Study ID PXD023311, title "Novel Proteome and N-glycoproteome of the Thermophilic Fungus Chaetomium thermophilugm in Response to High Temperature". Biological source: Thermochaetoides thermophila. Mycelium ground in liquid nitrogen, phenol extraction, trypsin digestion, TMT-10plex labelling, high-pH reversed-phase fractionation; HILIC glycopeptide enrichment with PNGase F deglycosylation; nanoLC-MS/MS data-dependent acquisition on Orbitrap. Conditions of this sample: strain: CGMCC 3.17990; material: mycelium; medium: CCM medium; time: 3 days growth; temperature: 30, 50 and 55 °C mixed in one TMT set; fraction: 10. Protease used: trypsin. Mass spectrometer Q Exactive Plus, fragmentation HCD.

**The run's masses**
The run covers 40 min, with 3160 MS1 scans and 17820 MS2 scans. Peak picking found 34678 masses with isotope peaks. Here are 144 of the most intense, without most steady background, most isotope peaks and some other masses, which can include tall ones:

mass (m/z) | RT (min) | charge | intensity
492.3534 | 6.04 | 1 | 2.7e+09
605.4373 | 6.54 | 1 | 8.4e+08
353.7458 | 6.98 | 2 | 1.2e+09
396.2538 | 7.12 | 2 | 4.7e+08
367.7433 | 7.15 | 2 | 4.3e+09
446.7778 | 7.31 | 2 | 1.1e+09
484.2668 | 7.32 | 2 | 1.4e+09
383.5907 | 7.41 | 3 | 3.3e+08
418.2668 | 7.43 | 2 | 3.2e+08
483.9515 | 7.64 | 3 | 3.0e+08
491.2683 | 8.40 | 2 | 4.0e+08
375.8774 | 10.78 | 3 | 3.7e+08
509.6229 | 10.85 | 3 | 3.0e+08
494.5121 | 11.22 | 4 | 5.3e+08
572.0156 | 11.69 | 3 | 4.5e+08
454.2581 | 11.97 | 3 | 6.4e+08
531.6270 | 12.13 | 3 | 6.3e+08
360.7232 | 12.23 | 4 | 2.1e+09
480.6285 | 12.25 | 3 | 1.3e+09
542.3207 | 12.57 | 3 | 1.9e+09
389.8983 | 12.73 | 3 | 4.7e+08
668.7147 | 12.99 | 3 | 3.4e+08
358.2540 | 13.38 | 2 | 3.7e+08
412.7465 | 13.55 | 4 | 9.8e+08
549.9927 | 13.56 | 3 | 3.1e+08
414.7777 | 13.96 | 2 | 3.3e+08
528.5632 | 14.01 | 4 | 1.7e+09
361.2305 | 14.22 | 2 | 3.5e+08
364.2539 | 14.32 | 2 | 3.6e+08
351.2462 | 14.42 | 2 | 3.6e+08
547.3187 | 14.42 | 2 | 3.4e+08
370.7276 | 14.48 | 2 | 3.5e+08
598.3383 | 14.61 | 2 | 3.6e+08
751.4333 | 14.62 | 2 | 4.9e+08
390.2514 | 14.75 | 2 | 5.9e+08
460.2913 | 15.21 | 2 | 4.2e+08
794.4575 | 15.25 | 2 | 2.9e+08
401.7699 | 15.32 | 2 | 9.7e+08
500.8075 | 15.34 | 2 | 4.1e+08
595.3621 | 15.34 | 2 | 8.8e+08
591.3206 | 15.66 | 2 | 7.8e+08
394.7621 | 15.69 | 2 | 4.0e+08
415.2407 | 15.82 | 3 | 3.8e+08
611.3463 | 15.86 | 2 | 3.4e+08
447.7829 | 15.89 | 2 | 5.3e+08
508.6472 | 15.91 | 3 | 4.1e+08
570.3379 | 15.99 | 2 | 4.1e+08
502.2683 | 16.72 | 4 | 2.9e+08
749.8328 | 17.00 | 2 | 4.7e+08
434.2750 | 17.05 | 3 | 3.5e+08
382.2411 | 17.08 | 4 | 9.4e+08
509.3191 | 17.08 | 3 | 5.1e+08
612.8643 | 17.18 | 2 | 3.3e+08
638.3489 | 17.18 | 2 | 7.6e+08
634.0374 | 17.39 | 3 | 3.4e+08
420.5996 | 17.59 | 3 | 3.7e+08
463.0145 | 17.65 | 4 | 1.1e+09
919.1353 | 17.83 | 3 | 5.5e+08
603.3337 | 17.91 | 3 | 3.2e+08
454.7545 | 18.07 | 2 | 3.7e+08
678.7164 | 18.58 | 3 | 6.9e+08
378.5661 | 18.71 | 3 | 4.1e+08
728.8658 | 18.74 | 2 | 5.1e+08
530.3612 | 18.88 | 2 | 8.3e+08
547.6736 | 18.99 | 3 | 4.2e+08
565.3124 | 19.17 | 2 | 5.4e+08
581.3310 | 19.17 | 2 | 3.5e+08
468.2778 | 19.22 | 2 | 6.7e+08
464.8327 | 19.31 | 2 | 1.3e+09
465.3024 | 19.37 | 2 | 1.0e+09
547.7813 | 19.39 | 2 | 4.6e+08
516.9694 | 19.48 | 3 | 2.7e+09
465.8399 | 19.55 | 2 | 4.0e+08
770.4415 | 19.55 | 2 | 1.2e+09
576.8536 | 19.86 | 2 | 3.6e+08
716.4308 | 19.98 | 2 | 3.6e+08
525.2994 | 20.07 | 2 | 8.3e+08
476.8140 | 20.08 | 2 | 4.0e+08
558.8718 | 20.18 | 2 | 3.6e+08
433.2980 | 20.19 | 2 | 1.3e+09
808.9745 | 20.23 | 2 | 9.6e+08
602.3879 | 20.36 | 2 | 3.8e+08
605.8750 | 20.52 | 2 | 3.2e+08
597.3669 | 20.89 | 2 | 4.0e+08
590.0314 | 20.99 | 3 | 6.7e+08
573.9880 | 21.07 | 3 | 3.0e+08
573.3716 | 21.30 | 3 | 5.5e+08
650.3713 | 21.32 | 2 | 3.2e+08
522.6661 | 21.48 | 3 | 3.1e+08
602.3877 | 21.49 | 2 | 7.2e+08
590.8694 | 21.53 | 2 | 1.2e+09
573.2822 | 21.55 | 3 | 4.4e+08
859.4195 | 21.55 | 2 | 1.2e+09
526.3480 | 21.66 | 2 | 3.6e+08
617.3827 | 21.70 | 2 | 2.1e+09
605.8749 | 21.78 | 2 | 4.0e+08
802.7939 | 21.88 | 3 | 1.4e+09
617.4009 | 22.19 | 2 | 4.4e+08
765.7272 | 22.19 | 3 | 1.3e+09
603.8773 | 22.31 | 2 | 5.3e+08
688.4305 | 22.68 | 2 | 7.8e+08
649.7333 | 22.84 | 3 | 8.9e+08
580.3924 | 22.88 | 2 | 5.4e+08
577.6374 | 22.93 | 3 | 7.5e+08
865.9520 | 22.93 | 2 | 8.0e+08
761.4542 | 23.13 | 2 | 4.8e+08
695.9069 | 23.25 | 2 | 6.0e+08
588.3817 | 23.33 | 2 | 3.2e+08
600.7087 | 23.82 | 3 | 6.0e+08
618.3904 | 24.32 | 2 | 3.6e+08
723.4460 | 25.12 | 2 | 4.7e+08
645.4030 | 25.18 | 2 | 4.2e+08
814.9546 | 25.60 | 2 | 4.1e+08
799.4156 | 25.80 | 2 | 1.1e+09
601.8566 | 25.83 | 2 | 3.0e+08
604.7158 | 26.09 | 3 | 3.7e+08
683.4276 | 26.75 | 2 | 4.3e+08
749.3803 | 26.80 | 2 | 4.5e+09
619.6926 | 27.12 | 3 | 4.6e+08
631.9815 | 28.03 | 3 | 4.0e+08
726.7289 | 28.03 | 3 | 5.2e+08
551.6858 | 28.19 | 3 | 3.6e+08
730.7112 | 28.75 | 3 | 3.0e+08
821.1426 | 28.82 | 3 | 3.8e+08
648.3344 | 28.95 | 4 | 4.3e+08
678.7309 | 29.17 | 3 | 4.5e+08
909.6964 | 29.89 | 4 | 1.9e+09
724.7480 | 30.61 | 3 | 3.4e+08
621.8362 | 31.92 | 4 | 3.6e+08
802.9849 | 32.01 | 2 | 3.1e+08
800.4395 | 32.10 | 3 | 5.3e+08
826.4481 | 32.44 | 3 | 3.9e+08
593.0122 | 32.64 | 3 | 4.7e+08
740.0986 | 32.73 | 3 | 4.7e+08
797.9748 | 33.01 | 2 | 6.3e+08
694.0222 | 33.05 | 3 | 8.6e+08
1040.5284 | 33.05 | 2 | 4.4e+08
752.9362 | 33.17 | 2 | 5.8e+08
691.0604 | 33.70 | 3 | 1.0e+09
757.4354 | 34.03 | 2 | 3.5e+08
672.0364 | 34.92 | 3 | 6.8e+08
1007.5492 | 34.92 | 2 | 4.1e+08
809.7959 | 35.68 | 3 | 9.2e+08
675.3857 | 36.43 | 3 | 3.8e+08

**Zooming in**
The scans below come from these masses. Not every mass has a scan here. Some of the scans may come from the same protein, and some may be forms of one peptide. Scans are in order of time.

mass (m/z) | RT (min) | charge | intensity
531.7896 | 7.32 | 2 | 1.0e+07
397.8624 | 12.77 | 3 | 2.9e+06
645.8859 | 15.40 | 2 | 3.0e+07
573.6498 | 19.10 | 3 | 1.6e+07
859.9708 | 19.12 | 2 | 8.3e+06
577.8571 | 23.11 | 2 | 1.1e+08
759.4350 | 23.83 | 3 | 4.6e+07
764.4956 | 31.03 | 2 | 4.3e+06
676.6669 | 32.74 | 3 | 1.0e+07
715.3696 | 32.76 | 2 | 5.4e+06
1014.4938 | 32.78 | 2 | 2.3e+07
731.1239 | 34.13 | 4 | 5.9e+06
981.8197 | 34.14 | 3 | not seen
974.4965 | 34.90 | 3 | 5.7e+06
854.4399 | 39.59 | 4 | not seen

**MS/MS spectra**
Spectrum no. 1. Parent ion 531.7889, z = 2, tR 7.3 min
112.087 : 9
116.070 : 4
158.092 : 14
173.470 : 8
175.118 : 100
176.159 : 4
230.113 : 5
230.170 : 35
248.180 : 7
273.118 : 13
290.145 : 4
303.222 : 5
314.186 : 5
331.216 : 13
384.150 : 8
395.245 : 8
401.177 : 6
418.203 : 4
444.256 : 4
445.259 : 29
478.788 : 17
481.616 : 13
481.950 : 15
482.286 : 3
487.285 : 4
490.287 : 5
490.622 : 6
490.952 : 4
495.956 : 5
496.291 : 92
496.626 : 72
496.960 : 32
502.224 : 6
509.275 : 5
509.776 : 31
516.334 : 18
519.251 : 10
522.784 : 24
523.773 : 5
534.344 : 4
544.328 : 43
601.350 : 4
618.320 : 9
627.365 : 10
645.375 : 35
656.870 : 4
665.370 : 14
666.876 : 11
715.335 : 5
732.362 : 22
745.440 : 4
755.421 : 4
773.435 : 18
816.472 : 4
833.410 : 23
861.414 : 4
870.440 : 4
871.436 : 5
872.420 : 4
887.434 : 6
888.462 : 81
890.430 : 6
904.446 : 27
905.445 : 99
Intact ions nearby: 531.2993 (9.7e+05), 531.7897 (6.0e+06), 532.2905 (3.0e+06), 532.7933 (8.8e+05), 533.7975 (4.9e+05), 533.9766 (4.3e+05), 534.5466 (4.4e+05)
Fragment annotation: y1 175.118, b6 888.462, b3 544.328, tag ion 230.170, b4 645.375, b2 445.259, precursor-H2O^2 522.784, y6 732.362, a3 516.334, b5 773.435, y1-NH3 158.092, b1 331.216, y2-NH3 273.118, y4 519.251, b4-H2O 627.365, y5 618.320, imm R-NH3 112.087, y3-NH3 401.177, y4-NH3 502.224, int(TQ) 230.113, b6-NH3 871.436, a1 303.222, y6-NH3 715.335, b5-H2O 755.421, a5 745.440, y2 290.145, y3 418.203
Shortlist:
1) [TMT6plex]-TNVTQDR (prob. 99%)
Protein: Phenol 2-monooxygenase-like protein (CTHT_0053520, G0SDZ2, Chaetomium thermophilum)

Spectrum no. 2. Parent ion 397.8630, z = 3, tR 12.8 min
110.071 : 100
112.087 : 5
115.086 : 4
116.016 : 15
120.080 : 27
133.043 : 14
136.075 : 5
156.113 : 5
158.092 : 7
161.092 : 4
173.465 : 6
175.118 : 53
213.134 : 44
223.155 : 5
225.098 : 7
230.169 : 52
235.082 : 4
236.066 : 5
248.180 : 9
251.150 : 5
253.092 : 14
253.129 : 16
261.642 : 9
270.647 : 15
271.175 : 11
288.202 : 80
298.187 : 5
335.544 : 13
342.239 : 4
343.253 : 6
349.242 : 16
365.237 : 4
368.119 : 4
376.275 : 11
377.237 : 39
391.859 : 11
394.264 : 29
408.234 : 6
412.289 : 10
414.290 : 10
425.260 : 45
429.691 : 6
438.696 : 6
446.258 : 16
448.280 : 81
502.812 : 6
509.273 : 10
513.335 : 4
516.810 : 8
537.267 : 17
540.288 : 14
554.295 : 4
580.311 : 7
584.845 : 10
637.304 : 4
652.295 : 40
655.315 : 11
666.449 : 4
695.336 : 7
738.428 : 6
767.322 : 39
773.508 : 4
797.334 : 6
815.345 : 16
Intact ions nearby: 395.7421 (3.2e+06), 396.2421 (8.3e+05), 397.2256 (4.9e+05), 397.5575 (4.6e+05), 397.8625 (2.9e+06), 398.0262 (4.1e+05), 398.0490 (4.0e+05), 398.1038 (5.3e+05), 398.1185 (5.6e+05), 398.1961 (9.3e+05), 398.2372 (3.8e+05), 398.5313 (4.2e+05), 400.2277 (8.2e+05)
Fragment annotation: imm H 110.071, y2 288.202, y1 175.118, tag ion 230.169, y3 425.260, y3^2 213.134, b3 652.295, b1 377.237, b4 767.322, imm F 120.080, b2 537.267, a1 349.242, y6 815.345, y4^2 270.647, imm C(cam) 133.043, y4 540.288, int(N[Deamidated]H) 253.092, y5 655.315, precursor-H2O^3 391.859, y2-NH3 271.175, a2 509.273, y1-NH3 158.092, int(N[Deamidated]H-CO) 225.098, y6-H2O 797.334, y3-NH3 408.234, int(HL-CO) 223.155, int(HL) 251.150, imm R-NH3 112.087, int(DN[Deamidated]H) 368.119, y5-H2O 637.304
Shortlist:
1) [TMT6plex]-FC[Carbamidomethyl]DN[Deamidated]HLR (prob. 99%)
Protein: Phenol 2-monooxygenase-like protein (CTHT_0053520, G0SDZ2, Chaetomium thermophilum)

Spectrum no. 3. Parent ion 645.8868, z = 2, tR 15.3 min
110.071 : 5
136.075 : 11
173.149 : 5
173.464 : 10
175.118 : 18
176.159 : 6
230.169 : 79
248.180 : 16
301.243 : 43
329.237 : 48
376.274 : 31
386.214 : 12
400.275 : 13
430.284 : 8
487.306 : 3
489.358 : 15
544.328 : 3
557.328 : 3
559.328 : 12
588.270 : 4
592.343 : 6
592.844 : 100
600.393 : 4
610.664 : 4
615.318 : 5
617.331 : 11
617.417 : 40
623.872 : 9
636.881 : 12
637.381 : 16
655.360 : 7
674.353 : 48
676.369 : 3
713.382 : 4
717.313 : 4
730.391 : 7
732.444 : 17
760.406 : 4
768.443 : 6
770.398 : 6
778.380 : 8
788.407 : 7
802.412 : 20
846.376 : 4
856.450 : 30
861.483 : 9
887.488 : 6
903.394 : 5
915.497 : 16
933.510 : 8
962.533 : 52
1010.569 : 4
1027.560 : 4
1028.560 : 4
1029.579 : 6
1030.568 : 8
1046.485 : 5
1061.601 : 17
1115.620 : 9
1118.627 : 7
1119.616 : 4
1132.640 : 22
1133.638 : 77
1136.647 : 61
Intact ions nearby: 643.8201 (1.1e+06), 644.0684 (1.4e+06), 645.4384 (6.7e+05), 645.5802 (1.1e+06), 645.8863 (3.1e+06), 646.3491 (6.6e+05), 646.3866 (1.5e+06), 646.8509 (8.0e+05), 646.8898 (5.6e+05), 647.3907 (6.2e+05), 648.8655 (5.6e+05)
Fragment annotation: tag ion 230.169, y6 962.533, b4 674.353, b1 329.237, a1 301.243, y3 617.417, y1 376.274, b5 802.412, y4 732.444, precursor-H2O^2 iso1 637.381, b6 915.497, y2 489.358, precursor-H2O^2 636.881, b3 559.328, y5 861.483, b2 430.284, y3-NH3 600.393
Shortlist:
1) [TMT6plex]-VTEDQLK[TMT6plex] (prob. 99%)
Protein: Uncharacterized protein (CTHT_0013120, G0S1C6, Chaetomium thermophilum)

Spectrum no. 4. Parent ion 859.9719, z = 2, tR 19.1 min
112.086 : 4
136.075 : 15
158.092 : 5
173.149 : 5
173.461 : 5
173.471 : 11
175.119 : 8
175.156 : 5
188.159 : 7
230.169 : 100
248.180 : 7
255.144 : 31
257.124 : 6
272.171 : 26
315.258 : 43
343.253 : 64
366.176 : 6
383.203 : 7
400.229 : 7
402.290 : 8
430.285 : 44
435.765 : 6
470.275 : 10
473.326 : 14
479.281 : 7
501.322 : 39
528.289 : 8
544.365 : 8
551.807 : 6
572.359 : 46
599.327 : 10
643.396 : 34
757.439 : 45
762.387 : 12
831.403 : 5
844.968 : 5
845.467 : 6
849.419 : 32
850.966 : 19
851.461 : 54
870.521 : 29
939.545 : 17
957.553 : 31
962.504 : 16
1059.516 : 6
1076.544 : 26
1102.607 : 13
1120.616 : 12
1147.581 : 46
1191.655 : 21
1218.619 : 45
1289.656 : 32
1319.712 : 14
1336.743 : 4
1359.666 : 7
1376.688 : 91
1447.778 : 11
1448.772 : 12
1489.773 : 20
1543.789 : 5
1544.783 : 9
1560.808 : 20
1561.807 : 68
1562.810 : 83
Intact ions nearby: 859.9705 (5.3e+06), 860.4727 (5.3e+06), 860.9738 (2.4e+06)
Fragment annotation: tag ion 230.169, y13 1376.688, b1 343.253, precursor-NH3^2 851.461, y10 1147.581, b4 572.359, y11 1218.619, b6 757.439, b2 430.285, a1 315.258, b3 501.322, b5 643.396, y12 1289.656, y7 849.419, b8 957.553, y2-NH3 255.144, b7 870.521, y2 272.171, y9 1076.544, b10 1191.655, precursor-H2O^2 850.966, b8-H2O 939.545, y8 962.504, imm Y 136.075, b11 1319.712, a3 473.326, b9-H2O 1102.607, b9 1120.616, y6 762.387, b12 iso1 1448.772, b12 1447.778, y5 599.327, a4 544.365, a2 402.290, y4 528.289, y1 175.119, y3 400.229, y13-NH3 1359.666, y3-NH3 383.203, y9-NH3 1059.516, int(QQ) 257.124, y1-NH3 158.092, y7-H2O 831.403, imm R-NH3 112.086
Shortlist:
1) [TMT6plex]-LSAAANLSYAQQPR (prob. 99%)
Protein: Phenol 2-monooxygenase-like protein (CTHT_0053520, G0SDZ2, Chaetomium thermophilum)

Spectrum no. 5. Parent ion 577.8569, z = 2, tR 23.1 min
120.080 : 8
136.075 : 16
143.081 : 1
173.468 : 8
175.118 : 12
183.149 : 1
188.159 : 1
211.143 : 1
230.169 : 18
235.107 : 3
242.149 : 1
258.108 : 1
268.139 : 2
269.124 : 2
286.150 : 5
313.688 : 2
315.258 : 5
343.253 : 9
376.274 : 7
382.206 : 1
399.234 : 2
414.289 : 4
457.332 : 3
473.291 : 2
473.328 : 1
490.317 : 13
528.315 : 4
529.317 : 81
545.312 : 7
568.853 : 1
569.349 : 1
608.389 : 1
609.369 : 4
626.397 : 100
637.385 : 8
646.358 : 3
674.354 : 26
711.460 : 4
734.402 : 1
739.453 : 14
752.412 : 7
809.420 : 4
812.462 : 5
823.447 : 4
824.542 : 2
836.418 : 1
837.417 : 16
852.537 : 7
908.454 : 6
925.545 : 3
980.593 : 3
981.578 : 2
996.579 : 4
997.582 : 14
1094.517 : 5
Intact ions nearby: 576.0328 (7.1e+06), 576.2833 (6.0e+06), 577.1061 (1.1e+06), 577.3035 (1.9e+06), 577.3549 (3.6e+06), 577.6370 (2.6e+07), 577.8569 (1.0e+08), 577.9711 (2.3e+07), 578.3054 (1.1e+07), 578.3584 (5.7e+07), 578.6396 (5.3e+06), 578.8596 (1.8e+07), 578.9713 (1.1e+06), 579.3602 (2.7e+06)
Fragment annotation: y5 626.397, b3 529.317, tag ion 230.169, b5 739.453, y1 175.118, b1 343.253, b6 852.537, a1 315.258, y7 812.462, y2-NH3 286.150, b2 414.289, a5 711.460, y5-NH3 609.369, b7 980.593, y3-NH3 399.234, a6 824.542, int(PL-CO) 183.149, int(PL) 211.143, precursor-NH3^2 569.349, precursor-H2O^2 568.853, int(LQ) 242.149
Shortlist:
1) [TMT6plex]-LADPLLQR (prob. 99%)
Protein: Phenol 2-monooxygenase-like protein (CTHT_0053520, G0SDZ2, Chaetomium thermophilum)
Likely also present: [TMT6plex]-ISDEYAADFNK[TMT6plex] (3+), giving y1 376.274, y2 490.317, b3 545.312, y3 637.385, b4 674.354, y4 752.412, y5 823.447, b5 837.417, b6 908.454, b8 1094.517

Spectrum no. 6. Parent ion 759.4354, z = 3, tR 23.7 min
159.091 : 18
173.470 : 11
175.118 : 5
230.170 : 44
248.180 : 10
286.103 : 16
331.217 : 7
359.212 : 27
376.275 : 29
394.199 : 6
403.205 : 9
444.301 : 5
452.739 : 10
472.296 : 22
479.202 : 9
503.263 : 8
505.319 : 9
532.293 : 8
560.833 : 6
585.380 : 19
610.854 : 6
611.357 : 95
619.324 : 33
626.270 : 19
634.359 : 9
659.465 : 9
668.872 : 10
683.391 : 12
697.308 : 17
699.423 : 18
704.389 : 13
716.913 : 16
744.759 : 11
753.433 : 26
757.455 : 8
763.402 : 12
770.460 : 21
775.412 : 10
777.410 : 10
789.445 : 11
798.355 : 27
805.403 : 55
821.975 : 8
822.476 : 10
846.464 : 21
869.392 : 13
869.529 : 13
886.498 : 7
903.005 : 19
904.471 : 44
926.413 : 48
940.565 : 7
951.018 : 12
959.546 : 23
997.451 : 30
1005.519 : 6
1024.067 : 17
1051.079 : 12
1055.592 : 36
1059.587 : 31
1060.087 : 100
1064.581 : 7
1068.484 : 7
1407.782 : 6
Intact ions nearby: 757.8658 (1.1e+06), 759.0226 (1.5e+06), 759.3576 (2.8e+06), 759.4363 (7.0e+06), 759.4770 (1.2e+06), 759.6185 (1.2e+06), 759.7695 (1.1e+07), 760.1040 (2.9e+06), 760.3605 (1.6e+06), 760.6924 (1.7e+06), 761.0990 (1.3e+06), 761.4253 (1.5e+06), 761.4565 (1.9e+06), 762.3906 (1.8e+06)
Fragment annotation: y6^2 611.357, tag ion 230.170, b8 1055.592, y1 376.275, b1 359.212, precursor-H2O^3 753.433, y13^2 959.546, b2 472.296, y11^2 846.464, b5 770.460, b3 585.380, y12^2 903.005, b4 699.423, b6 869.529, y8^2 704.389, y4 763.402, b13^2 951.018, y10^2 789.445, b11^2 iso1 822.476, y7^2 668.872, y3 634.359, y2 505.319, b10^2 757.455, b11^2 821.975, b7 940.565, b12^2 886.498, a1 331.217, y5^2 560.833, y8 1407.782, a2 444.301
Shortlist:
1) [TMT6plex]-ELLNAVADTK[TMT6plex]EEEK[TMT6plex] (prob. 99%)
Protein: Uncharacterized protein (CTHT_0013120, G0S1C6, Chaetomium thermophilum)

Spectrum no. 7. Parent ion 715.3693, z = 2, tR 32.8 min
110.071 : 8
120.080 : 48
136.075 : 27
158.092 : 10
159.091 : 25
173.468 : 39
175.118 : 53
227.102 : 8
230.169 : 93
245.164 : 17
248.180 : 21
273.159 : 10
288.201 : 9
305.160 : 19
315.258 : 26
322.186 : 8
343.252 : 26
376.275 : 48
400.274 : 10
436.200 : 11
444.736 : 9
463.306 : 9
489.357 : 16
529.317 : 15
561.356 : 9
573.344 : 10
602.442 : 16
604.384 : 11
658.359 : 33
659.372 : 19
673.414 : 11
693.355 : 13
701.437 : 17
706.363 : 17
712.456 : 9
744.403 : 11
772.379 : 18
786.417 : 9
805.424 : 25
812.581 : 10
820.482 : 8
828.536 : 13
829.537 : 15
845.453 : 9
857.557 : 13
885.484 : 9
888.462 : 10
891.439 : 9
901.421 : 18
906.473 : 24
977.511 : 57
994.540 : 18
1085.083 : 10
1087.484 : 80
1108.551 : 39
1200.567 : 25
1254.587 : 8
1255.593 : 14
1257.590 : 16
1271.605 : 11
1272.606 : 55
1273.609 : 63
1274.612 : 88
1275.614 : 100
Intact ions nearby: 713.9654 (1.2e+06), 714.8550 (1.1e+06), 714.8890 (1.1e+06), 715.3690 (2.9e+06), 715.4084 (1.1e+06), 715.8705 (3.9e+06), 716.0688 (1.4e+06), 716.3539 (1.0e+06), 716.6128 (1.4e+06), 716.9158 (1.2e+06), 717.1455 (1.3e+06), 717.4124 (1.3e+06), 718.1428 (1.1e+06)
Fragment annotation: tag ion 230.169, y9 1087.484, b7 977.511, y1 175.118, imm F 120.080, b8 1108.551, b4 658.359, b1 343.252, a1 315.258, b5 805.424, b6 906.473, y2-NH3 305.160, y6 772.379, y7 901.421, precursor-H2O^2 706.363, b3 529.317, y3-NH3 436.200, b2 400.274, b6-H2O 888.462, y1-NH3 158.092, y2 322.186
Shortlist:
1) [TMT6plex]-IGEQ[Deamidated]FTAMFR (prob. 99%)
Protein: Tubulin beta chain (CTHT_0041050, G0SA54, Chaetomium thermophilum)

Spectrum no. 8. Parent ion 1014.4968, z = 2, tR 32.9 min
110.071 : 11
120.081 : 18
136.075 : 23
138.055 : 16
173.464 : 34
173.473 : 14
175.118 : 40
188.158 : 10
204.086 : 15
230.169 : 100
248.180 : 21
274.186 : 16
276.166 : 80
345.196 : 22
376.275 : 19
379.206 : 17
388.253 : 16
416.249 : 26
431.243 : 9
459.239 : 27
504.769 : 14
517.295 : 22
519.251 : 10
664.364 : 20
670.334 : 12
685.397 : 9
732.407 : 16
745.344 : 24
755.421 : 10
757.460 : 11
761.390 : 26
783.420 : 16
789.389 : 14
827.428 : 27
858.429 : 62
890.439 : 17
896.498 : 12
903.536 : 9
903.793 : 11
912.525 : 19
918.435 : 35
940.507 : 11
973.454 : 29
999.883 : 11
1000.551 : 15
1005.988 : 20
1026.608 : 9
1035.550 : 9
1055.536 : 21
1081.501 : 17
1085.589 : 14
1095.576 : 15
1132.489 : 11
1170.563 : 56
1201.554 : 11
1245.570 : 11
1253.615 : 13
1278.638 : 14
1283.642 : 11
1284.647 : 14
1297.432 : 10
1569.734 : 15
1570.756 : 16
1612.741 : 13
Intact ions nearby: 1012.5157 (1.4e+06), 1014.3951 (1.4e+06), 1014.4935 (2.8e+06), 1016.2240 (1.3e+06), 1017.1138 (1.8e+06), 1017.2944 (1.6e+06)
Fragment annotation: tag ion 230.169, y2 276.166, y7 858.429, b7 1170.563, y1 175.118, y8 973.454, b4 827.428, b1 416.249, y6 745.344, imm Y 136.075, b2 517.295, b6 1055.536, precursor-NH3^2 1005.988, b3 664.364, imm F 120.081, a1 388.253, b8 iso1 1284.647, y13 1612.741, y10 1201.554, b8 1283.642, b5 940.507, y4 519.251
Shortlist:
1) [TMT6plex]-WTFYLDDIPEQDTR (prob. 99%)
Protein: Phenol 2-monooxygenase-like protein (CTHT_0053520, G0SDZ2, Chaetomium thermophilum)

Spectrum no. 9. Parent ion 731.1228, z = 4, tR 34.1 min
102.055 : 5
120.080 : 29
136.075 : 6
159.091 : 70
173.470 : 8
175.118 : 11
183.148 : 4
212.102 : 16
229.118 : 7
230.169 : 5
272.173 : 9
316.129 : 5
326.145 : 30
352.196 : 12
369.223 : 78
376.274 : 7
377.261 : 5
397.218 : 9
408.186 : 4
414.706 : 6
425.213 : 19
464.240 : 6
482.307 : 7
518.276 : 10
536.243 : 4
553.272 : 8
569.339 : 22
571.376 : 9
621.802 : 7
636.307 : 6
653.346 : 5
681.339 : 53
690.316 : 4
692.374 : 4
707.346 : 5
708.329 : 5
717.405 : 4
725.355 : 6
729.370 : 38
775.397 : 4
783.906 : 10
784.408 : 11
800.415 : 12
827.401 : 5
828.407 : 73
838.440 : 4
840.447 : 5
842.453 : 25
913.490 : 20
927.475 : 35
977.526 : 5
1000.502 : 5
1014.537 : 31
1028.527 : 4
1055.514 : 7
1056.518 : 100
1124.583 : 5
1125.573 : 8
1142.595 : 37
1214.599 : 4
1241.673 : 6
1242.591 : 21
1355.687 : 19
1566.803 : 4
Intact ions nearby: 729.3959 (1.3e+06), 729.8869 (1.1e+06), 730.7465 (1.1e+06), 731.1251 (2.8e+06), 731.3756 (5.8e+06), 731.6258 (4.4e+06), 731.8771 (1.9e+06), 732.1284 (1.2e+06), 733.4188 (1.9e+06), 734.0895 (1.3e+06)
Fragment annotation: b7 1056.518, y3 369.223, b5 828.407, imm W 159.091, b4 681.339, y6 729.370, y10 1142.595, b6 927.475, y9 1014.537, int(PNN) 326.145, imm F 120.080, y7 842.453, y5 569.339, b8 1242.591, y8 913.490, int(PNNV) 425.213, b9 1355.687, int(PN) 212.102, a5 800.415, y3-NH3 352.196, y14^2 iso1 784.408, y1 175.118, y14^2 783.906, b3 518.276, y2 272.173, int(PNNVQ) 553.272, y10-NH3 1125.573, y4 482.307, int(VE) 229.118, y11 1241.673, imm Y 136.075, y10-H2O 1124.583, tag ion 230.169, int(EW) 316.129, a4 653.346, imm E 102.055, y15^2 840.447, a7 1028.527, y14-NH3^2 775.397, a8 1214.599
Shortlist:
1) [TMT6plex]-NSSYFVEWIPNNVQTALC[Carbamidomethyl]SIPPR (prob. 99%)
Protein: Tubulin beta chain (CTHT_0041050, G0SA54, Chaetomium thermophilum)

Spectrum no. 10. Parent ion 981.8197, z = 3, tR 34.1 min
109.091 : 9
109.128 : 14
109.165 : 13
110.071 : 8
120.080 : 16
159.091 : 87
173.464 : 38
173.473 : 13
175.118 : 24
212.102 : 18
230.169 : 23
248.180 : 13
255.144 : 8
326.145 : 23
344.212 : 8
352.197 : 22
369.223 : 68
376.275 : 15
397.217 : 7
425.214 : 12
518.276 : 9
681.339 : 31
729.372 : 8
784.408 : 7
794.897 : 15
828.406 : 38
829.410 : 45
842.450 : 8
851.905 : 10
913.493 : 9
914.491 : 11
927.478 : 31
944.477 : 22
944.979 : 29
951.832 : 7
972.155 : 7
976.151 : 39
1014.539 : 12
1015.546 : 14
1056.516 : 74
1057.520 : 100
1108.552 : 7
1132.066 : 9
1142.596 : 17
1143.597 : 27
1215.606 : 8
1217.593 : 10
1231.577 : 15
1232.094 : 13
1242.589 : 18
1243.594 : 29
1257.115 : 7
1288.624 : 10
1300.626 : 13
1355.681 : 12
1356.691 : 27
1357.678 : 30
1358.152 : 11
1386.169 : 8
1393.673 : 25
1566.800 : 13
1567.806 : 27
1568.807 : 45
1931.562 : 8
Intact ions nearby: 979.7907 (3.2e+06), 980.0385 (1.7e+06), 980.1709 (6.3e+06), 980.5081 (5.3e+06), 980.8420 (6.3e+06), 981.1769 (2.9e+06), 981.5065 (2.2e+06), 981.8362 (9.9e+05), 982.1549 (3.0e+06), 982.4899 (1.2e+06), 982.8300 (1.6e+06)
Fragment annotation: none
Shortlist: no confident match

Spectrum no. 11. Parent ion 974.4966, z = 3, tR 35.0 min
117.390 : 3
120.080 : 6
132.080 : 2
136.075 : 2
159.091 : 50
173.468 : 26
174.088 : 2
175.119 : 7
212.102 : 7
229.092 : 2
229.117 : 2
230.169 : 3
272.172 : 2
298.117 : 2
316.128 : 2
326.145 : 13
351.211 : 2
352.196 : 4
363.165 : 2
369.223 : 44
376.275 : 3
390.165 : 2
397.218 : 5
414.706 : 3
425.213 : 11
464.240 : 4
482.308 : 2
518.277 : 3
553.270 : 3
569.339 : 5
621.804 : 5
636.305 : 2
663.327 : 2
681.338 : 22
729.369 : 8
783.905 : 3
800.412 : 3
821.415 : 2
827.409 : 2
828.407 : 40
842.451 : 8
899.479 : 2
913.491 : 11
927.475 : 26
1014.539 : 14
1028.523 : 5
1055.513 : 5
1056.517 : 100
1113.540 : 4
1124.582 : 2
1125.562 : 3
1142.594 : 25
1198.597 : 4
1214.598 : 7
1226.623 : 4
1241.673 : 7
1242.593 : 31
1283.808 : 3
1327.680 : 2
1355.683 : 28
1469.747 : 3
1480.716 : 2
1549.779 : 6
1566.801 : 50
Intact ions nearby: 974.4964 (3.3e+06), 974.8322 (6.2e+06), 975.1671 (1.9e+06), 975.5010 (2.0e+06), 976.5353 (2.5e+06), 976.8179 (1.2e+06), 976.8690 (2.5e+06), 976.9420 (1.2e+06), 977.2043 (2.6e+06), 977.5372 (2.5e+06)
Same neutral mass as scan 9, in a different charge state. Shared peaks include that scan's y5, y6, y7, y8, y9, y10, y11 and y14^2.
Fragment annotation: b7 1056.517, imm W 159.091, y3 369.223, b5 828.407, b8 1242.593, b9 1355.683, b6 927.475, y10 1142.594, b4 681.338, y9 1014.539, int(PNN) 326.145, y8 913.491, int(PNNV) 425.213, y6 729.369, y7 842.451, int(PN) 212.102, a8 1214.598, y11 1241.673, y1 175.119, imm F 120.080, a7 1028.523, y5 569.339, y3-NH3 352.196, int(PNNVQ) 553.270, y13 1469.747, tag ion 230.169, a5 800.412, y10-NH3 1125.562, b3 518.277, y14^2 783.905, a9 1327.680, int(NN) 229.092, y2 272.172, a6 899.479, int(VE) 229.117, int(EW) 316.128, y3-H2O 351.211, int(EW-H2O) 298.117, imm Y 136.075, y10-H2O 1124.582, b4-H2O 663.327, y4 482.308
Shortlist:
1) [TMT6plex]-NSSYFVEWIPNNVQTALC[Carbamidomethyl]SIPPR (prob. 99%)
Protein: Tubulin beta chain (CTHT_0041050, G0SA54, Chaetomium thermophilum)

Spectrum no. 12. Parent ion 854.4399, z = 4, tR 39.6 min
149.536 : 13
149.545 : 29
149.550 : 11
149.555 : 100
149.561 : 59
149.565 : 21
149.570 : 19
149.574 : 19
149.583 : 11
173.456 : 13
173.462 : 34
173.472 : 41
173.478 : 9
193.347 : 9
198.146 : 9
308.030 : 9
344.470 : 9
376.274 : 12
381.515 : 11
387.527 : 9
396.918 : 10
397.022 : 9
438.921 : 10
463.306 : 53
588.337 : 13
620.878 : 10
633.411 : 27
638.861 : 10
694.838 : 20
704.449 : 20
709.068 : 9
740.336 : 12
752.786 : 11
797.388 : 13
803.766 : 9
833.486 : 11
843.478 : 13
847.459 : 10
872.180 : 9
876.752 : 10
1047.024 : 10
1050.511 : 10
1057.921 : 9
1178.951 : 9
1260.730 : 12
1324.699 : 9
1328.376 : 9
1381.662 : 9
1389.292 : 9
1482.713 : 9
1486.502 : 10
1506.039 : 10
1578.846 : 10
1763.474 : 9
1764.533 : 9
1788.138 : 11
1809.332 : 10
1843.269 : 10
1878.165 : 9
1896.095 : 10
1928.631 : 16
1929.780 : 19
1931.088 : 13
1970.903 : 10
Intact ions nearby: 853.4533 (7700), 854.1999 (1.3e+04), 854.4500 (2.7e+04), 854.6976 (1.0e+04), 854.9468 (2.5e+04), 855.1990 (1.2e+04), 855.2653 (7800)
Fragment annotation: none
Shortlist: not identified

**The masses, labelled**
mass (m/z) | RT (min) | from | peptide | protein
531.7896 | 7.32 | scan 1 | [TMT6plex]-TNVTQDR | Phenol 2-monooxygenase-like protein (G0SDZ2)
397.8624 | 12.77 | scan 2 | [TMT6plex]-FC[Carbamidomethyl]DN[Deamidated]HLR | Phenol 2-monooxygenase-like protein (G0SDZ2)
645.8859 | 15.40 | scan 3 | [TMT6plex]-VTEDQLK[TMT6plex] | Uncharacterized protein (G0S1C6)
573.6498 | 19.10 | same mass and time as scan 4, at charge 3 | [TMT6plex]-LSAAANLSYAQQPR | Phenol 2-monooxygenase-like protein (G0SDZ2)
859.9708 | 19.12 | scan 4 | [TMT6plex]-LSAAANLSYAQQPR | Phenol 2-monooxygenase-like protein (G0SDZ2)
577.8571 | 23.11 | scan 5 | [TMT6plex]-LADPLLQR | Phenol 2-monooxygenase-like protein (G0SDZ2)
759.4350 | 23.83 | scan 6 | [TMT6plex]-ELLNAVADTK[TMT6plex]EEEK[TMT6plex] | Uncharacterized protein (G0S1C6)
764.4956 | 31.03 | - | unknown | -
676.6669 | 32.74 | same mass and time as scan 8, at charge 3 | [TMT6plex]-WTFYLDDIPEQDTR | Phenol 2-monooxygenase-like protein (G0SDZ2)
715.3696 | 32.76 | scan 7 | [TMT6plex]-IGEQ[Deamidated]FTAMFR | Tubulin beta chain (G0SA54)
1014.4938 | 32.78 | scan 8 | [TMT6plex]-WTFYLDDIPEQDTR | Phenol 2-monooxygenase-like protein (G0SDZ2)
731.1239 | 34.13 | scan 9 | [TMT6plex]-NSSYFVEWIPNNVQTALC[Carbamidomethyl]SIPPR | Tubulin beta chain (G0SA54)
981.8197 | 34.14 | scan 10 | unknown | -
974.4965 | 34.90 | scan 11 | [TMT6plex]-NSSYFVEWIPNNVQTALC[Carbamidomethyl]SIPPR | Tubulin beta chain (G0SA54)
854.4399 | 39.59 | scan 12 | unknown | -

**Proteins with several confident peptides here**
- Scans 1, 2, 4, 5 and 8: 5 peptides of Phenol 2-monooxygenase-like protein (CTHT_0053520, G0SDZ2, Chaetomium thermophilum). These scans cover residues 127-134, 220-226, 356-362, 542-555 and 603-616 of its 683 residues.
- Scans 3 and 6: 2 peptides of Uncharacterized protein (CTHT_0013120, G0S1C6, Chaetomium thermophilum). These scans cover residues 91-111 of its 130 residues.
- Scans 7, 9 and 11: 2 peptides of Tubulin beta chain (CTHT_0041050, G0SA54, Chaetomium thermophilum). These scans cover residues 337-359 and 381-390 of its 447 residues.